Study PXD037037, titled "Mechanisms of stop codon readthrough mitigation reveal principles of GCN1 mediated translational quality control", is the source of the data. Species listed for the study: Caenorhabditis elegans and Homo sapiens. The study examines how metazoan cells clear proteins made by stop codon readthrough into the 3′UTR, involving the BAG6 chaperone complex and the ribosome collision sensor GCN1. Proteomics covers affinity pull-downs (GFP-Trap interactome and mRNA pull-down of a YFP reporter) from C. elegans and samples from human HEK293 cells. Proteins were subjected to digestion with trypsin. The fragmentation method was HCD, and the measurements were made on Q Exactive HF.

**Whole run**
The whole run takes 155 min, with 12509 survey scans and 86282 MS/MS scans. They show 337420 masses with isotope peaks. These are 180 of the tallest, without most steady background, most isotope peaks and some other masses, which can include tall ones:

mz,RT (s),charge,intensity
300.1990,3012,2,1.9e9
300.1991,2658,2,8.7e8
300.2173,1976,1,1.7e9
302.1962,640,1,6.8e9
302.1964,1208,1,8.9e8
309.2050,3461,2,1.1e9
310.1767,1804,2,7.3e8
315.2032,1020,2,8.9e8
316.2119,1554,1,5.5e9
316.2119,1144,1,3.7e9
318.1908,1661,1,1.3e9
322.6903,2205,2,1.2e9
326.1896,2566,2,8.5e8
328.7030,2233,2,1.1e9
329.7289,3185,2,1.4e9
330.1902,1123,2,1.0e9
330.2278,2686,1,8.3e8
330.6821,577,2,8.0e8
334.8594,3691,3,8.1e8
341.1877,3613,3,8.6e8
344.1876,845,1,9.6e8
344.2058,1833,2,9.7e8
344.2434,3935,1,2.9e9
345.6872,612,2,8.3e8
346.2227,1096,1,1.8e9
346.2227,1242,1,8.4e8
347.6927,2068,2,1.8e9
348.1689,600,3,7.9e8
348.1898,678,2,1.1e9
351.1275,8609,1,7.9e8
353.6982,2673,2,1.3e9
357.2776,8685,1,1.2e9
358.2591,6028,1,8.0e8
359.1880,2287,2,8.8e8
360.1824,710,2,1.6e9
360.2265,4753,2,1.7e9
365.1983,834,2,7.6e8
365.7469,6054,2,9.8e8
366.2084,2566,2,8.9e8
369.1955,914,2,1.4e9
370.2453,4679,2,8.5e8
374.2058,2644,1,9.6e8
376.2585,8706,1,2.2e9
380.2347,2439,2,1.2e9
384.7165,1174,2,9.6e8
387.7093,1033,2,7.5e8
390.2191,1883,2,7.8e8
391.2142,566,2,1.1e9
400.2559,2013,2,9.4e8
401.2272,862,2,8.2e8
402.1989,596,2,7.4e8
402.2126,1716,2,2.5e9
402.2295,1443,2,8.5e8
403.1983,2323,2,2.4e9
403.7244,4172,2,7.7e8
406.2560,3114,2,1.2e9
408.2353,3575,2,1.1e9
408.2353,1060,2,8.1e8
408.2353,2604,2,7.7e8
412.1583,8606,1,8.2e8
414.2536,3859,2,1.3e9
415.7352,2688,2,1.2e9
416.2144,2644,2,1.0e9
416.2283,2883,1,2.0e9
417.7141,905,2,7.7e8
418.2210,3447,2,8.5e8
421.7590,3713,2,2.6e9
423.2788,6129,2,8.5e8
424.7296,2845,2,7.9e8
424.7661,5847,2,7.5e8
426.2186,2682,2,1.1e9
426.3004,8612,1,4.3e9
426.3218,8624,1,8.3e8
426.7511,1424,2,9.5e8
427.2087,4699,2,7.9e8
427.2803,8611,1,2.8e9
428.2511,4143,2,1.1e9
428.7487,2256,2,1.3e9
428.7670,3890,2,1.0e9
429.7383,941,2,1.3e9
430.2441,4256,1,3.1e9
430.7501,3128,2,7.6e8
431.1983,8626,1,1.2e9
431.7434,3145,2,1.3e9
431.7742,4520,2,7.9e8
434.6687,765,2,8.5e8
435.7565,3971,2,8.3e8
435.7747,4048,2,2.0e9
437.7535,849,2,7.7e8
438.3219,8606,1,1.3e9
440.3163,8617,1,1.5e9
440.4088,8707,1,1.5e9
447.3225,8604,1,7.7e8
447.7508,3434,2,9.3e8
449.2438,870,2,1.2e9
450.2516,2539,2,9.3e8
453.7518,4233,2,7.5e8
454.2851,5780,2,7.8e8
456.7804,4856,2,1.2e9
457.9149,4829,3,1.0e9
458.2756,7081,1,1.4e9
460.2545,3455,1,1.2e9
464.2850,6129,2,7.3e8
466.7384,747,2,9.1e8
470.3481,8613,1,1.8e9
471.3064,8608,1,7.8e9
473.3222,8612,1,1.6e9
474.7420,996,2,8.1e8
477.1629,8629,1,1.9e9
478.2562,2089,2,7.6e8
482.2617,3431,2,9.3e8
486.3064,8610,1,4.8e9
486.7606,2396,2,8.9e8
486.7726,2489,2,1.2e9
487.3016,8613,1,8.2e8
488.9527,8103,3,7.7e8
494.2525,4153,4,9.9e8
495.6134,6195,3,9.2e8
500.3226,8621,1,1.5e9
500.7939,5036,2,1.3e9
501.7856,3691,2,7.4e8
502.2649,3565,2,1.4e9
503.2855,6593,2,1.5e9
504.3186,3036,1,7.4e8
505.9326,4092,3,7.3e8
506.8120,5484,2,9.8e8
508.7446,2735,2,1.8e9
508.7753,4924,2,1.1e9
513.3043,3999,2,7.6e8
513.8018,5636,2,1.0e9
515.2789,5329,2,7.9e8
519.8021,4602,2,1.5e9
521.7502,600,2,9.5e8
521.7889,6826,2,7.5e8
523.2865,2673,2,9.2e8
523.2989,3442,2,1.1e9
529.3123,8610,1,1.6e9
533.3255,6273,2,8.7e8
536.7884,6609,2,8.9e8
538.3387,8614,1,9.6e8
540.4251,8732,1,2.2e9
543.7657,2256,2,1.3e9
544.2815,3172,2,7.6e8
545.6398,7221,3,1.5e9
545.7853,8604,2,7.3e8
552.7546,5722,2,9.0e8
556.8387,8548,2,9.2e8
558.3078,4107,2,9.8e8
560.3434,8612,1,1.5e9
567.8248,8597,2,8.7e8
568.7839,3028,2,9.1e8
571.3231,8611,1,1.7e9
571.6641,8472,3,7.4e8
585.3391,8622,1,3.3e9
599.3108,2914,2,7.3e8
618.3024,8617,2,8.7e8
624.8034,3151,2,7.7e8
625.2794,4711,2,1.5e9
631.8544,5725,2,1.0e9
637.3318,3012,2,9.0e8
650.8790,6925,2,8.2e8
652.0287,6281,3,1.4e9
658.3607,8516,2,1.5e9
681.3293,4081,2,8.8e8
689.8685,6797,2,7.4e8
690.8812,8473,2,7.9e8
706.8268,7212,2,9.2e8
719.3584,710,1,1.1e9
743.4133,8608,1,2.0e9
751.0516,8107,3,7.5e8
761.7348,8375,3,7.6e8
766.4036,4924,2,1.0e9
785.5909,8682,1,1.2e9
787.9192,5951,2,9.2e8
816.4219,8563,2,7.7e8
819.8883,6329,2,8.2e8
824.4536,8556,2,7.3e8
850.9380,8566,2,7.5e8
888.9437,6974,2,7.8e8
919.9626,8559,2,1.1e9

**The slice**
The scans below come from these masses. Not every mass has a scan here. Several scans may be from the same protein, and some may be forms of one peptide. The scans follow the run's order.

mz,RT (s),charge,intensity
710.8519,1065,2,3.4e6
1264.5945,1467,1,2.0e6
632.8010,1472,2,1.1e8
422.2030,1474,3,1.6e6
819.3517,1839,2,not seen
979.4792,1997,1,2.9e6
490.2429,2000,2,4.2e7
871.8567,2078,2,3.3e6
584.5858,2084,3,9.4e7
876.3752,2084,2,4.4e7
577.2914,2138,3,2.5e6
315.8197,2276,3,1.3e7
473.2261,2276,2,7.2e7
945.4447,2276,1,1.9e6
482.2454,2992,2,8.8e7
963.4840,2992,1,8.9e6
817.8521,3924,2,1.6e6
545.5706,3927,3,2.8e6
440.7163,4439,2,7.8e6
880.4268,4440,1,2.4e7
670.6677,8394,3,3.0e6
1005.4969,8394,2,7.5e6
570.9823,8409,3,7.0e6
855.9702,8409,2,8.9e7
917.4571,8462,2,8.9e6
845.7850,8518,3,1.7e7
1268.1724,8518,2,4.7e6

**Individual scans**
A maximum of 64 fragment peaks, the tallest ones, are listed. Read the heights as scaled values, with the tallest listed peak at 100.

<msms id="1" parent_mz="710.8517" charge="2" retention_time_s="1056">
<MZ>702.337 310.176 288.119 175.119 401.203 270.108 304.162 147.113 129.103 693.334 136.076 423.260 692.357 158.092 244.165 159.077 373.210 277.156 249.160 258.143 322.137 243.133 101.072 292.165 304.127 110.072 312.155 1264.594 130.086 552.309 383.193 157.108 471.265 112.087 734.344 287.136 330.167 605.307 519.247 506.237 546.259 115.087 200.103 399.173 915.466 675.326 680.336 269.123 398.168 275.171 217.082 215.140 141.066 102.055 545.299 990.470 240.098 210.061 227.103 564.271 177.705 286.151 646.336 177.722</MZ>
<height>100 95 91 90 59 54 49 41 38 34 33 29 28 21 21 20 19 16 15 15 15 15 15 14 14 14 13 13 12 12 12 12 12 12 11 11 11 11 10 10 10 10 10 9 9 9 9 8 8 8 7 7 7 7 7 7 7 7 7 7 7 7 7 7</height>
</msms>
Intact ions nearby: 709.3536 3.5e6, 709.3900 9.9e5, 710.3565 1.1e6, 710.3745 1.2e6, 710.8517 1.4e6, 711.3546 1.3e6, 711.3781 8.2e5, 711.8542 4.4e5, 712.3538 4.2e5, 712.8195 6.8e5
Ranked matches:
  RGYEVEQQQQR, near certain, 99%
Fragment ions: 101.072 [immonium Q] | 102.055 [immonium E] | 112.087 [immonium R-NH3] | 136.076 [immonium Y] | 157.108 [y1-H2O] | 158.092 [y1-NH3] | 175.119 [y1] | 286.151 [y2-NH3] | 506.237 [b4] | 605.307 [b5] | 702.337 [prec-NH3++] | 734.344 [b6] | 915.466 [y7] | 990.470 [b8] | 1264.594 [y10]

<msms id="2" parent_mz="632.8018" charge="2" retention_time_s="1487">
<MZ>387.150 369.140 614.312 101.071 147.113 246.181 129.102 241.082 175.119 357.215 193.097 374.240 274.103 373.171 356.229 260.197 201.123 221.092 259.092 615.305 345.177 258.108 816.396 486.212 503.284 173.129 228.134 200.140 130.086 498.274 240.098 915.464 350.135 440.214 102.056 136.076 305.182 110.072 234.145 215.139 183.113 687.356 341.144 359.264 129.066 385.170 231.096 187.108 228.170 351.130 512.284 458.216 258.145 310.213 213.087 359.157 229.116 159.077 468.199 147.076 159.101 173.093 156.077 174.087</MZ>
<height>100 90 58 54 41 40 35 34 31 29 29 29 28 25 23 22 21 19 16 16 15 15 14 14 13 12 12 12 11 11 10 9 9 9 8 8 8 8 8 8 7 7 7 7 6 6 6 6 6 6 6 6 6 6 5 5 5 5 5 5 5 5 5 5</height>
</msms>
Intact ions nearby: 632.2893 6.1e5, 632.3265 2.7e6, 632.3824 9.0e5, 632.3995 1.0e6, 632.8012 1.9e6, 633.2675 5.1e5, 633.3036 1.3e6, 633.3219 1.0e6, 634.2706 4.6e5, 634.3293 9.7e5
Compared with scan 1, this peptide measures about 156.10 Da lighter. The peaks in common include scan 1's y1 and y7. Moved by the same mass: that scan's b4 to 350.135 (b3 here).
Ranked matches:
  GYEVEQQQQR, very likely, 90%
Fragment ions: 101.071 [immonium Q] | 102.056 [immonium E] | 136.076 [immonium Y] | 175.119 [y1] | 193.097 [a2] | 221.092 [b2] | 350.135 [b3] | 687.356 [y5] | 816.396 [y6] | 915.464 [y7]

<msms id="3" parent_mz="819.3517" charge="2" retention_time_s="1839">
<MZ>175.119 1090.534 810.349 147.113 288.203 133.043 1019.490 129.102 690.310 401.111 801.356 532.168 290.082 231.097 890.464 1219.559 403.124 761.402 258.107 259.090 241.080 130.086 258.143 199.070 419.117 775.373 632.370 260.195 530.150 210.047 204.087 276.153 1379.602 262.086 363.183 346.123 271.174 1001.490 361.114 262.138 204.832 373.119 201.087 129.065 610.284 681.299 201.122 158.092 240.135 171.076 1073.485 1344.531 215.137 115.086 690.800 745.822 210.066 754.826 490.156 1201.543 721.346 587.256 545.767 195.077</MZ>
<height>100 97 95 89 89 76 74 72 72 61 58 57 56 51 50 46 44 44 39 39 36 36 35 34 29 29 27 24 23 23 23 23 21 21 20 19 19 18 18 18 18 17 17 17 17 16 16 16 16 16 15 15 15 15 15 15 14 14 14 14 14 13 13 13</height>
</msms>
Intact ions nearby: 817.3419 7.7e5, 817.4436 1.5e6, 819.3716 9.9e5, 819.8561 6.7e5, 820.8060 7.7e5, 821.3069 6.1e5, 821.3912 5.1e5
Ranked matches:
  EEC[+57.0215]EAEEERLSEK, near certain, 99%
Fragment ions: 129.102 [y1-H2O] | 130.086 [y1-NH3] | 133.043 [immonium C(cam)] | 147.113 [y1] | 201.087 [int EA] | 201.122 [int LS] | 231.097 [a2] | 241.080 [b2-H2O] | 258.143 [y2-H2O] | 259.090 [b2] | 276.153 [y2] | 361.114 [int C[+57.0215]EA] | 363.183 [y3] | 401.111 [b3-H2O] | 419.117 [b3] | 490.156 [int EC[+57.0215]EA] | 530.150 [b4-H2O] | 545.767 [y9++] | 610.284 [y10++] | 632.370 [y5] | 681.299 [y11-H2O++] | 690.310 [y11++] | 745.822 [y12-H2O++] | 754.826 [y12++] | 761.402 [y6] | 810.349 [prec-H2O++] | 890.464 [y7] | 1001.490 [y8-H2O] | 1019.490 [y8] | 1073.485 [y9-NH3] | 1090.534 [y9] | 1201.543 [y10-H2O] | 1219.559 [y10] | 1344.531 [b11-H2O] | 1379.602 [y11]

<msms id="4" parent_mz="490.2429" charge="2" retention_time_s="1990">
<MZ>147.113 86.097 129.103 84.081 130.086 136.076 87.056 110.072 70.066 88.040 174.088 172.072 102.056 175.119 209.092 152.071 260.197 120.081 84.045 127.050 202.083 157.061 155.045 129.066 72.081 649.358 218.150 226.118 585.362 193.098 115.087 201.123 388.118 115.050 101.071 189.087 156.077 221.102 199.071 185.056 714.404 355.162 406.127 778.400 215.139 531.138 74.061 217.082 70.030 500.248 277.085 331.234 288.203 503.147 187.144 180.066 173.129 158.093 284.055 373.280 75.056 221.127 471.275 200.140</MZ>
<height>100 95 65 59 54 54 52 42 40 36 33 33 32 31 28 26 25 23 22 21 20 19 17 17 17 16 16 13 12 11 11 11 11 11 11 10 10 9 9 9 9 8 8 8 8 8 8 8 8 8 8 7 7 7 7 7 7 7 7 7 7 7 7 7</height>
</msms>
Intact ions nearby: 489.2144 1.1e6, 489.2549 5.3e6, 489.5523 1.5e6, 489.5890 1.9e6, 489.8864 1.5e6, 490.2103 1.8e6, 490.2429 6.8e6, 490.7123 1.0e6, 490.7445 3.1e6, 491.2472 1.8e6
Ranked matches:
  NSEEM[+15.9949]IIK, near certain, 99%
Fragment ions: 84.045 [immonium E-H2O] | 84.081 [immonium K-NH3] | 86.097 [immonium L/I] | 87.056 [a1] | 102.056 [immonium E] | 129.103 [y1-H2O] | 130.086 [y1-NH3] | 147.113 [y1] | 174.088 [a2] | 185.056 [b2-NH3] | 202.083 [b2] | 260.197 [y2] | 373.280 [y3] | 388.118 [int EEM[+15.9949]-H2O] | 406.127 [int EEM[+15.9949]] | 585.362 [y5-CH4SO] | 649.358 [y5] | 714.404 [y6-CH4SO] | 778.400 [y6]

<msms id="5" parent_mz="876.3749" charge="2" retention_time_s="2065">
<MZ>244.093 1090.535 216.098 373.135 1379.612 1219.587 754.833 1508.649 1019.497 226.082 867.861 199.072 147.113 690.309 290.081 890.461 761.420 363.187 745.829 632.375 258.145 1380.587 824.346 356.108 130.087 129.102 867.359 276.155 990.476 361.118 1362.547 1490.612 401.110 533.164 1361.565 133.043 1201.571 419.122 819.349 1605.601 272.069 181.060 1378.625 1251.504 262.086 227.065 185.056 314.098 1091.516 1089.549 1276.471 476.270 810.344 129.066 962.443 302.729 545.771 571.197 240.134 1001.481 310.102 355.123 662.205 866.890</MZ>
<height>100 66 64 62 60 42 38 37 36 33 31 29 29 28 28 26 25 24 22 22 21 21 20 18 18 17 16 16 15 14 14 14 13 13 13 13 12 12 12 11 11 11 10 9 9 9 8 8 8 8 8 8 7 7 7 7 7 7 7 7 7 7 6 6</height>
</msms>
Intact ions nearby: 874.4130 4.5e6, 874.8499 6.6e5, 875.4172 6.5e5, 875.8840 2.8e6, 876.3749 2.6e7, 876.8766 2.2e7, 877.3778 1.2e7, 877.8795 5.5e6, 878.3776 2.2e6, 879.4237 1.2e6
Relative to scan 3, the neutral mass is about 114.05 Da heavier. The peaks in common include that scan's y7, y8, y9, y9++, y10, y11, y11++ and y12++. Moved by the same mass: scan 3's b2 to 373.135 (b3 here), b3 to 533.164 (b4 here).
Ranked matches:
  NEEC[+57.0215]EAEEERLSEK, near certain, 99%
Fragment ions: 129.102 [y1-H2O] | 130.087 [y1-NH3] | 133.043 [immonium C(cam)] | 147.113 [y1] | 216.098 [a2] | 226.082 [b2-H2O] | 227.065 [b2-NH3] | 244.093 [b2] | 258.145 [y2-H2O] | 262.086 [int EC[+57.0215]-CO] | 272.069 [int EC[+57.0215]-H2O] | 276.155 [y2] | 290.081 [int EC[+57.0215]] | 355.123 [b3-H2O] | 356.108 [b3-NH3] | 361.118 [int C[+57.0215]EA] | 363.187 [y3] | 373.135 [b3] | 401.110 [int EEC[+57.0215]-H2O] | 419.122 [int EEC[+57.0215]] | 476.270 [y4] | 533.164 [b4] | 545.771 [y9++] | 632.375 [y5] | 662.205 [b5] | 690.309 [y11++] | 745.829 [y12-H2O++] | 754.833 [y12++] | 761.420 [y6] | 810.344 [y13-H2O++] | 819.349 [y13++] | 867.359 [prec-H2O++] | 867.861 [prec-NH3++] | 890.461 [y7] | 1001.481 [y8-H2O] | 1019.497 [y8] | 1090.535 [y9] | 1201.571 [y10-H2O] | 1219.587 [y10] | 1276.471 [b10] | 1379.612 [y11] | 1508.649 [y12]

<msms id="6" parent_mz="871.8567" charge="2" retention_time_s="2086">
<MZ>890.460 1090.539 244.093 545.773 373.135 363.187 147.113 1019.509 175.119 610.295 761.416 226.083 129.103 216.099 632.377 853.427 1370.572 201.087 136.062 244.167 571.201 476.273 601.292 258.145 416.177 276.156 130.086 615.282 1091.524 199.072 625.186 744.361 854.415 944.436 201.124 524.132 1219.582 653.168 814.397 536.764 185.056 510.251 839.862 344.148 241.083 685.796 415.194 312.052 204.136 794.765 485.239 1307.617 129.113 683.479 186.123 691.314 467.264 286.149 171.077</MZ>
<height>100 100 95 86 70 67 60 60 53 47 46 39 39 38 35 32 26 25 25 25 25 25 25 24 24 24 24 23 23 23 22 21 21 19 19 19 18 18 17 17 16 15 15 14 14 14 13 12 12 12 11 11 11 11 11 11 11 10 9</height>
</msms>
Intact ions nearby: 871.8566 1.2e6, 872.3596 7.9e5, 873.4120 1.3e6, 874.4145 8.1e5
Compared with scan 5, the neutral mass is about 9.04 Da lighter. Recurring here: scan 5's y4, y5, y6, y7, y8, y9, y9++ and y10. Moved by the same mass, divided by the ion's charge: that scan's b4 to 524.132, b5 to 653.168, y11 to 1370.572, y11++ to 685.796.
Ranked matches:
  NEEC[+47.9847]EAEEERLSEK, very likely, 90%
Fragment ions: 129.103 [y1-H2O] | 129.113 [immonium R] | 130.086 [y1-NH3] | 147.113 [y1] | 201.087 [int EA] | 201.124 [int LS] | 216.099 [a2] | 226.083 [b2-H2O] | 244.093 [b2] | 258.145 [y2-H2O] | 276.156 [y2] | 286.149 [int ER] | 363.187 [y3] | 373.135 [b3] | 415.194 [int EER] | 476.273 [y4] | 510.251 [y8++] | 524.132 [b4] | 536.764 [y9-H2O++] | 545.773 [y9++] | 601.292 [y10-H2O++] | 610.295 [y10++] | 632.377 [y5] | 653.168 [b5] | 685.796 [y11++] | 761.416 [y6] | 890.460 [y7] | 1019.509 [y8] | 1090.539 [y9] | 1219.582 [y10] | 1370.572 [y11]

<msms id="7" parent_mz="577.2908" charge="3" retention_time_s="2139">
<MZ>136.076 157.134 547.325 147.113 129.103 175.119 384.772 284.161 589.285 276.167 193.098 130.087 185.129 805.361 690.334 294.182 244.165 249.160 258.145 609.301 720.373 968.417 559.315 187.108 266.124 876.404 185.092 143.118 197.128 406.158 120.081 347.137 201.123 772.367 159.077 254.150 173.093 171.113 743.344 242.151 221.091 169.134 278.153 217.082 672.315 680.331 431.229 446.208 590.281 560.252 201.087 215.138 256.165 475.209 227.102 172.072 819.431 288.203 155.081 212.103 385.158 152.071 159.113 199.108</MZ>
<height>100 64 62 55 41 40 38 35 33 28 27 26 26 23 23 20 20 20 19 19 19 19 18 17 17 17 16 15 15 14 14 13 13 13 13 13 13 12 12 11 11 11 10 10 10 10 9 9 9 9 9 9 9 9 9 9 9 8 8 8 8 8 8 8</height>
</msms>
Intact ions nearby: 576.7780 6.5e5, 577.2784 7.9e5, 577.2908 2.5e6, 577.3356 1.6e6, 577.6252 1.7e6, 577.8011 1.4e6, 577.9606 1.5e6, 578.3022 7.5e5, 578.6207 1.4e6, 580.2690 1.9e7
Ranked matches:
  HQLTEASGSVC[+57.0215]K[+58.0055]VQK, toss-up, 40%
  anything else, toss-up, 60%
Fragment ions: 129.103 [y1-H2O] | 130.087 [y1-NH3] | 147.113 [y1] | 258.145 [y2-NH3] | 266.124 [b2] | 609.301 [b5] | 680.331 [b6] | 720.373 [y5] | 819.431 [y6]

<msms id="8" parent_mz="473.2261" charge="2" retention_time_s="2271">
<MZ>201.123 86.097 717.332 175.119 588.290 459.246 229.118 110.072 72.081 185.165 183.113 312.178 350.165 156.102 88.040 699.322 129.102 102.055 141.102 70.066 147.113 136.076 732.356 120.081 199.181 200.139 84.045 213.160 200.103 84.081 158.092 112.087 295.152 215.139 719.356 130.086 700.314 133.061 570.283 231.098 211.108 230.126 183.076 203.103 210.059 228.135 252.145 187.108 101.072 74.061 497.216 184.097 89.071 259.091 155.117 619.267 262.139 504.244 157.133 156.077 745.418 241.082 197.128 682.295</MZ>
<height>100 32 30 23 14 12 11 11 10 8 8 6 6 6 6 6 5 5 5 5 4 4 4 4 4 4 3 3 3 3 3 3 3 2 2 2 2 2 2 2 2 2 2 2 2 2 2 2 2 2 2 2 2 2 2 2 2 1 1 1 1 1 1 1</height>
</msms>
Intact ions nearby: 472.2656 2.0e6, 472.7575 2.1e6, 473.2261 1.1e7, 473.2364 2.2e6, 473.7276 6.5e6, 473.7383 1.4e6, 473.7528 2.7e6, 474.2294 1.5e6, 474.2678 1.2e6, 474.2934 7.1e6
Ranked matches:
  DIEEFHR, near certain, 99%
Fragment ions: 84.045 [immonium E-H2O] | 86.097 [immonium L/I] | 88.040 [a1] | 102.055 [immonium E] | 110.072 [immonium H] | 112.087 [immonium R-NH3] | 120.081 [immonium F] | 158.092 [y1-NH3] | 175.119 [y1] | 201.123 [a2] | 211.108 [b2-H2O] | 229.118 [b2] | 231.098 [int EE-CO] | 241.082 [int EE-H2O] | 259.091 [int EE] | 295.152 [y2-NH3] | 312.178 [y2] | 350.165 [y5-H2O++] | 459.246 [y3] | 570.283 [y4-H2O] | 588.290 [y4] | 699.322 [y5-H2O] | 717.332 [y5]

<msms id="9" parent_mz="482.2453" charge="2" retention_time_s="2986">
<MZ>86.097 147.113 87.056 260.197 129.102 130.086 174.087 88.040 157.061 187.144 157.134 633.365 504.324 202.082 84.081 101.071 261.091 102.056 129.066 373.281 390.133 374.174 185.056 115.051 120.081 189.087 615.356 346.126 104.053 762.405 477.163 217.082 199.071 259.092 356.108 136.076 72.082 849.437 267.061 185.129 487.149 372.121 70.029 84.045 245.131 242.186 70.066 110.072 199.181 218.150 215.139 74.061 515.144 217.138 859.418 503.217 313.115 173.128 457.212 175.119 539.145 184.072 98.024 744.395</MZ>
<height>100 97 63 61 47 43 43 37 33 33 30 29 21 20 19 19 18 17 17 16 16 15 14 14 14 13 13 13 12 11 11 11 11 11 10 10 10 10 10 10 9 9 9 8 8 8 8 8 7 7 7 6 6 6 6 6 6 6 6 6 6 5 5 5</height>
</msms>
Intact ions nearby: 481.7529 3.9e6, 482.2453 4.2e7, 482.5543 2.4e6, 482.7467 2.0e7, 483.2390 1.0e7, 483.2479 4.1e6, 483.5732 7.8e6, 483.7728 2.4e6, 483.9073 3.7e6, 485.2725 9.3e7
Compared with scan 4, this peptide measures about 16.00 Da lighter. Shared peaks include scan 4's b2, y1, y2 and y3. Moved by the same mass: that scan's y5 to 633.365, y6 to 762.405.
Ranked matches:
  NSEEMIIK, near certain, 99%
Fragment ions: 84.045 [immonium E-H2O] | 84.081 [immonium K-NH3] | 86.097 [immonium L/I] | 87.056 [a1] | 102.056 [immonium E] | 104.053 [immonium M] | 129.102 [y1-H2O] | 130.086 [y1-NH3] | 147.113 [y1] | 174.087 [a2] | 184.072 [b2-H2O] | 185.056 [b2-NH3] | 189.087 [int SE-CO] | 199.071 [int SE-H2O] | 202.082 [b2] | 217.082 [int SE] | 217.138 [int MI-CO] | 242.186 [y2-H2O] | 245.131 [int MI] | 259.092 [int EE] | 260.197 [y2] | 261.091 [int EM] | 313.115 [b3-H2O] | 346.126 [int SEE] | 372.121 [int EEM-H2O] | 373.281 [y3] | 374.174 [int EMI] | 390.133 [int EEM] | 477.163 [int SEEM] | 503.217 [int EEMI] | 504.324 [y4] | 615.356 [y5-H2O] | 633.365 [y5] | 744.395 [y6-H2O] | 762.405 [y6] | 849.437 [y7]

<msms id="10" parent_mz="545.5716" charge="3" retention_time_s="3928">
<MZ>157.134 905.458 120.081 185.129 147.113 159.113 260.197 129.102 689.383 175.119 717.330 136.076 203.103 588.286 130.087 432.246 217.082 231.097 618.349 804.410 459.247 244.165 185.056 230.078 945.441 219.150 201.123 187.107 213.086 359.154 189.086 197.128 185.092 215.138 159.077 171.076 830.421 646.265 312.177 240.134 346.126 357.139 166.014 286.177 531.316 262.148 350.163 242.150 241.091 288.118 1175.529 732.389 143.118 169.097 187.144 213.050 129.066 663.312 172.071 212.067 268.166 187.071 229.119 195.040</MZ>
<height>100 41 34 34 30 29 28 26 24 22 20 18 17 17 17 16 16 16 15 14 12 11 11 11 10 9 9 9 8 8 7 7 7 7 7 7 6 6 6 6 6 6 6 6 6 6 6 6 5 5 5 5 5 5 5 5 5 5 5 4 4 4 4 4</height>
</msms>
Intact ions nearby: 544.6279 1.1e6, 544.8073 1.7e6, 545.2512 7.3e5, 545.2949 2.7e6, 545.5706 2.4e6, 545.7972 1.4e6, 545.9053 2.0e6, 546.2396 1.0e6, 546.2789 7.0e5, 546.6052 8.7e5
Against scan 8, this peptide measures about 689.26 Da heavier. Shared peaks include scan 8's y1, y2, y3, y4 and y5.
Ranked matches:
  DNTETEDIEEFHR, near certain, 99%
Fragment ions: 120.081 [immonium F] | 175.119 [y1] | 212.067 [b2-H2O] | 213.050 [b2-NH3] | 230.078 [b2] | 312.177 [y2] | 350.163 [y5-H2O++] | 459.247 [y3] | 588.286 [y4] | 717.330 [y5] | 830.421 [y6] | 945.441 [y7] | 1175.529 [y9]

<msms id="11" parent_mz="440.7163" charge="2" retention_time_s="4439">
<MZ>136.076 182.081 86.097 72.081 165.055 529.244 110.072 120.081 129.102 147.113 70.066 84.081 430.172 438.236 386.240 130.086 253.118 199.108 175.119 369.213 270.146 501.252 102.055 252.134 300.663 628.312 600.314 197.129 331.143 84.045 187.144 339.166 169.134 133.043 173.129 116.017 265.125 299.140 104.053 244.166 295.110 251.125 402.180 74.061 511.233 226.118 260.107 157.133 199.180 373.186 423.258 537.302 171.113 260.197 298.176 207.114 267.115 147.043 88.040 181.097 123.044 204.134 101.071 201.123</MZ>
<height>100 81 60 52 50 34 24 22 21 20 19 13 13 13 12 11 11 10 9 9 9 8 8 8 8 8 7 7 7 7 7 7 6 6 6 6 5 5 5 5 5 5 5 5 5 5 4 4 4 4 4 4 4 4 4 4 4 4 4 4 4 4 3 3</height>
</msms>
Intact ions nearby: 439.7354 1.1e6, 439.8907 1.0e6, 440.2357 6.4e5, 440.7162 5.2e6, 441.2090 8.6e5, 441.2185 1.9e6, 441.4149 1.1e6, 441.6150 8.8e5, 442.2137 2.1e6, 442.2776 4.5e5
Ranked matches:
  VPTAC[+57.0215]VAY, near certain, 99%
Fragment ions: 70.066 [immonium P] | 72.081 [immonium V] | 74.061 [immonium T] | 133.043 [immonium C(cam)] | 136.076 [immonium Y] | 169.134 [a2] | 171.113 [int VA] | 181.097 [int PT-H2O] | 182.081 [y1] | 197.129 [b2] | 199.108 [int PT] | 252.134 [int PTA-H2O] | 253.118 [y2] | 260.107 [int C[+57.0215]V] | 270.146 [int PTA] | 298.176 [b3] | 331.143 [int AC[+57.0215]V] | 369.213 [b4] | 402.180 [int AC[+57.0215]VA] | 430.172 [int PTAC[+57.0215]] | 501.252 [a5] | 511.233 [b5-H2O] | 529.244 [b5] | 600.314 [a6] | 628.312 [b6]

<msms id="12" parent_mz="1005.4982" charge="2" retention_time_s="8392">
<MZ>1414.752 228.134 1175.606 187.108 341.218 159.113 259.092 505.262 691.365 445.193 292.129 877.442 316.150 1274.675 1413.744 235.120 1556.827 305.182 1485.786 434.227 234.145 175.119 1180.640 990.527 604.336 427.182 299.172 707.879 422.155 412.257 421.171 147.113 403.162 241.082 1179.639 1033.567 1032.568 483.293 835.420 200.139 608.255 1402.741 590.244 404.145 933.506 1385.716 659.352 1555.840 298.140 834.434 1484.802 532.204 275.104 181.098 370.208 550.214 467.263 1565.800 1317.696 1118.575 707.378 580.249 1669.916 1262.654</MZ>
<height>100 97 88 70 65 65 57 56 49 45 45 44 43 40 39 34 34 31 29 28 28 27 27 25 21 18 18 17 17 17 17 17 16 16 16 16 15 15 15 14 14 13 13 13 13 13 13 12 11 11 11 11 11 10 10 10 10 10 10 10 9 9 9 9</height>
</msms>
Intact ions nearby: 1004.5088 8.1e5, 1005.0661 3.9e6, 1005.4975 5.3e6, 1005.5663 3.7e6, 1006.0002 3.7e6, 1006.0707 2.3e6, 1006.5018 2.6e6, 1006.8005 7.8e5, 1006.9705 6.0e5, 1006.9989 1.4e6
Ranked matches:
  SVEEYQVGQLWSVAEASK, near certain, 99%
Fragment ions: 147.113 [y1] | 159.113 [a2] | 187.108 [b2] | 200.139 [int QV-CO] | 228.134 [int QV] | 234.145 [y2] | 241.082 [int EE-H2O] | 259.092 [int EE] | 292.129 [int YQ] | 298.140 [b3-H2O] | 299.172 [int GQL] | 305.182 [y3] | 316.150 [b3] | 403.162 [int EYQ-H2O] | 404.145 [int EEY-H2O] | 421.171 [int EYQ] | 422.155 [int EEY] | 427.182 [b4-H2O] | 434.227 [y4] | 445.193 [b4] | 505.262 [y5] | 550.214 [int EEYQ] | 590.244 [b5-H2O] | 604.336 [y6] | 608.255 [b5] | 691.365 [y7] | 877.442 [y8] | 990.527 [y9] | 1118.575 [y10] | 1175.606 [y11] | 1274.675 [y12] | 1385.716 [y13-NH3] | 1402.741 [y13] | 1565.800 [y14]

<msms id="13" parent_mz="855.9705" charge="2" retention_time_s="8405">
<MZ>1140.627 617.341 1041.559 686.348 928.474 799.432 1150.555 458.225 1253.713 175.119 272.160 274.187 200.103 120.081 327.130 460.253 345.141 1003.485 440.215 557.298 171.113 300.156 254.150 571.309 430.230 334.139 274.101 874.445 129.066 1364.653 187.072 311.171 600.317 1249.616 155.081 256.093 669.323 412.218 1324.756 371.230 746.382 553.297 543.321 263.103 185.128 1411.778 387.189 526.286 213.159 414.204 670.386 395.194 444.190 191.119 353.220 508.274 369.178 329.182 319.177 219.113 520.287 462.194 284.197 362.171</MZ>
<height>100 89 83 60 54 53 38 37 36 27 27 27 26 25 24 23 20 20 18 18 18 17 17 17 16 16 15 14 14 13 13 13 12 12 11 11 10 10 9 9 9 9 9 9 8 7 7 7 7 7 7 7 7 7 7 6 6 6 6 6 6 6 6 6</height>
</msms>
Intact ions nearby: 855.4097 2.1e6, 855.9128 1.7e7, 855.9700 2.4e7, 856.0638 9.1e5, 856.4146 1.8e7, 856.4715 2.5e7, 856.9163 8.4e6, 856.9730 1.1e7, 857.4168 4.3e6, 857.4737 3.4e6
Ranked matches:
  LGESAIVIELPEGEVR, near certain, 99%
Fragment ions: 171.113 [b2] | 175.119 [y1] | 185.128 [int AI] | 187.072 [int GE] | 213.159 [int IV] | 256.093 [int GES-H2O] | 272.160 [a3] | 274.101 [int GES] | 274.187 [y2] | 284.197 [int AIV] | 300.156 [b3] | 345.141 [int GESA] | 369.178 [b4-H2O] | 371.230 [int SAIV] | 387.189 [b4] | 430.230 [a5] | 440.215 [b5-H2O] | 458.225 [b5] | 460.253 [y4] | 553.297 [b6-H2O] | 571.309 [b6] | 669.323 [y6-NH3] | 686.348 [y6] | 799.432 [y7] | 928.474 [y8] | 1041.559 [y9] | 1140.627 [y10] | 1253.713 [y11] | 1324.756 [y12] | 1411.778 [y13]

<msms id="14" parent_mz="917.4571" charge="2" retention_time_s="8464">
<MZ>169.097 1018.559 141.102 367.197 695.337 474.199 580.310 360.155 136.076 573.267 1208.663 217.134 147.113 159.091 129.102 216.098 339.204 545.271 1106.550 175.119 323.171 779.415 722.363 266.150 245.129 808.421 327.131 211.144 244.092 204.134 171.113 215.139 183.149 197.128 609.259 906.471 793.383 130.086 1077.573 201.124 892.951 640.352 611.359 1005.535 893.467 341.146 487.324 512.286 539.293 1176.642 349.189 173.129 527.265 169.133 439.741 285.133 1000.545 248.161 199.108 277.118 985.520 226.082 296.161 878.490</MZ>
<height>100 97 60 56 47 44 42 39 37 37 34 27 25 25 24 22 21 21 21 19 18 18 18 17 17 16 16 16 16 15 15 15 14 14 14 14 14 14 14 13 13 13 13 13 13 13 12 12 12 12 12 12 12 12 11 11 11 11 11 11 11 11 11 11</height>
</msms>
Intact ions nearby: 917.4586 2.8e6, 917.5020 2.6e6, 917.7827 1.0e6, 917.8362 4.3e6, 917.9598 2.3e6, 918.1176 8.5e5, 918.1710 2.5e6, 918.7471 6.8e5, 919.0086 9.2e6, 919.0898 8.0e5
Ranked matches:
  NEPFDNVPLLN[+0.9840]GQFTK, near certain, 99%
Fragment ions: 129.102 [y1-H2O] | 130.086 [y1-NH3] | 147.113 [y1] | 216.098 [a2] | 226.082 [b2-H2O] | 244.092 [b2] | 248.161 [y2] | 341.146 [b3] | 360.155 [int PFD] | 474.199 [int PFDN] | 573.267 [int PFDNV] | 580.310 [y5] | 695.337 [y6] | 808.421 [y7] | 1000.545 [y9-H2O] | 1018.559 [y9]

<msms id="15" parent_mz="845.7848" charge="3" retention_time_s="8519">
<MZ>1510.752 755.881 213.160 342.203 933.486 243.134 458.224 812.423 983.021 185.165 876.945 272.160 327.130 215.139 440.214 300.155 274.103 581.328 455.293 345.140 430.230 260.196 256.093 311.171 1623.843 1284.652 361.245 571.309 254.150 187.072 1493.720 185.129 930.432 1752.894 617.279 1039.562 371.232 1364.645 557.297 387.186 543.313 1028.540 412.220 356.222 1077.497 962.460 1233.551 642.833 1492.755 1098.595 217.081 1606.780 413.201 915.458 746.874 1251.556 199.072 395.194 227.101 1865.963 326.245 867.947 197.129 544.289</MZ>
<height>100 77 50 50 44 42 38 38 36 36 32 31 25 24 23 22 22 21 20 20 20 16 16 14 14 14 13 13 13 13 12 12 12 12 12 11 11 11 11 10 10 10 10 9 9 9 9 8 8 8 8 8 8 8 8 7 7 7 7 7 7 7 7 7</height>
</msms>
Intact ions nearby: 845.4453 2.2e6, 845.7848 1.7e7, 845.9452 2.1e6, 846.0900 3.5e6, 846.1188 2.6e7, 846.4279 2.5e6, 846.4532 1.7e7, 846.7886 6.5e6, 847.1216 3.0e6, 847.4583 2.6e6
Compared with scan 13, this peptide measures about 824.41 Da heavier. The peaks in common include scan 13's b3, b4, b5 and b6. Shifted by that mass: scan 13's y2 to 1098.595 (y9 here), y4 to 1284.652 (y11 here), y6 to 1510.752 (y13 here), y7 to 1623.843 (y14 here), y8 to 1752.894 (y15 here).
Ranked matches:
  LGESAIVIELPEGEVRFDGYTIK, near certain, 98%
Fragment ions: 185.129 [int AI] | 185.165 [int IV-CO] | 187.072 [int GE] | 197.129 [int TI-H2O] | 199.072 [int ES-H2O] | 213.160 [int IV] | 215.139 [int TI] | 217.081 [int ES] | 227.101 [int PE] | 243.134 [int IE] | 256.093 [int GES-H2O] | 260.196 [y2] | 272.160 [a3] | 274.103 [int GES] | 300.155 [b3] | 326.245 [int IVI] | 342.203 [int VIE] | 345.140 [int GESA] | 361.245 [y3] | 371.232 [int SAIV] | 387.186 [b4] | 430.230 [a5] | 440.214 [b5-H2O] | 458.224 [b5] | 543.313 [a6] | 571.309 [b6] | 581.328 [y5] | 642.833 [y11++] | 746.874 [y13-H2O++] | 755.881 [y13++] | 812.423 [y14++] | 876.945 [y15++] | 933.486 [y16++] | 983.021 [y17++] | 1039.562 [y18++] | 1098.595 [y9] | 1284.652 [y11] | 1492.755 [y13-H2O] | 1493.720 [y13-NH3] | 1510.752 [y13] | 1623.843 [y14] | 1752.894 [y15] | 1865.963 [y16]

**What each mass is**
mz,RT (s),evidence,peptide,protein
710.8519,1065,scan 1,RGYEVEQQQQR,vit-2
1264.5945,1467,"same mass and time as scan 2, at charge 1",GYEVEQQQQR,vit-2
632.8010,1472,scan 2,GYEVEQQQQR,vit-2
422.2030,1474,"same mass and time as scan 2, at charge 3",GYEVEQQQQR,vit-2
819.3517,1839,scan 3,EEC[+57.0215]EAEEERLSEK,vit-2 (or a close relative)
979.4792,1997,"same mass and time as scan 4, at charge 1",NSEEM[+15.9949]IIK,vit-2 (or a close relative)
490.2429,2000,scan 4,NSEEM[+15.9949]IIK,vit-2 (or a close relative)
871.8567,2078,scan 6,NEEC[+47.9847]EAEEERLSEK,vit-2 (or a close relative)
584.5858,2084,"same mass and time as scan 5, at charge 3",NEEC[+57.0215]EAEEERLSEK,vit-2 (or a close relative)
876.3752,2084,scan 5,NEEC[+57.0215]EAEEERLSEK,vit-2 (or a close relative)
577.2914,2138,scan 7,HQLTEASGSVC[+57.0215]K[+58.0055]VQK (only a guess),"vit-2, if the peptide is right"
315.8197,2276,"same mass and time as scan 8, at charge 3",DIEEFHR,vit-2 (or a close relative)
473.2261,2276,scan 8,DIEEFHR,vit-2 (or a close relative)
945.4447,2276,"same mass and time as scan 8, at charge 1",DIEEFHR,vit-2 (or a close relative)
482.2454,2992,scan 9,NSEEMIIK,vit-2 (or a close relative)
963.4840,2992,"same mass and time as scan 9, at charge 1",NSEEMIIK,vit-2 (or a close relative)
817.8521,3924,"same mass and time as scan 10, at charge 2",DNTETEDIEEFHR,vit-2
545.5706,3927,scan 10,DNTETEDIEEFHR,vit-2
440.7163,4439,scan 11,VPTAC[+57.0215]VAY,vit-2
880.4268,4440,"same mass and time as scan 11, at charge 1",VPTAC[+57.0215]VAY,vit-2
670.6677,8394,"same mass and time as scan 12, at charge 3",SVEEYQVGQLWSVAEASK,Phosphatidylinositol transfer protein N-terminal domain-containing protein (Q965T2)
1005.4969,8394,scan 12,SVEEYQVGQLWSVAEASK,Phosphatidylinositol transfer protein N-terminal domain-containing protein (Q965T2)
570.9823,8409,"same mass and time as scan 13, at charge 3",LGESAIVIELPEGEVR,vit-2
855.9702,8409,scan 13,LGESAIVIELPEGEVR,vit-2
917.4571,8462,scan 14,NEPFDNVPLLN[+0.9840]GQFTK,Phosphatidylinositol transfer protein N-terminal domain-containing protein (Q965T2)
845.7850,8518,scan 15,LGESAIVIELPEGEVRFDGYTIK,vit-2
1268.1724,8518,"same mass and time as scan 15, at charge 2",LGESAIVIELPEGEVRFDGYTIK,vit-2

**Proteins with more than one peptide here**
- Scans 1, 2, 3, 4, 5, 6, 8, 9, 10, 11, 13 and 15: 10 peptides of Vitellogenin-2 (vit-2, P05690). These scans cover residues 1356-1363, 1402-1424, 1455-1467, 1473-1486, 1555-1565 and 1606-1613 of its 1613 residues. 4 of the peptides could also come from a close relative. Scan 7 may belong here too.
- Scans 12 and 14: 2 peptides of Phosphatidylinositol transfer protein N-terminal domain-containing protein (CELE_Y54F10AR.1, Q965T2). These scans cover residues 13-30 and 44-59 of its 270 residues.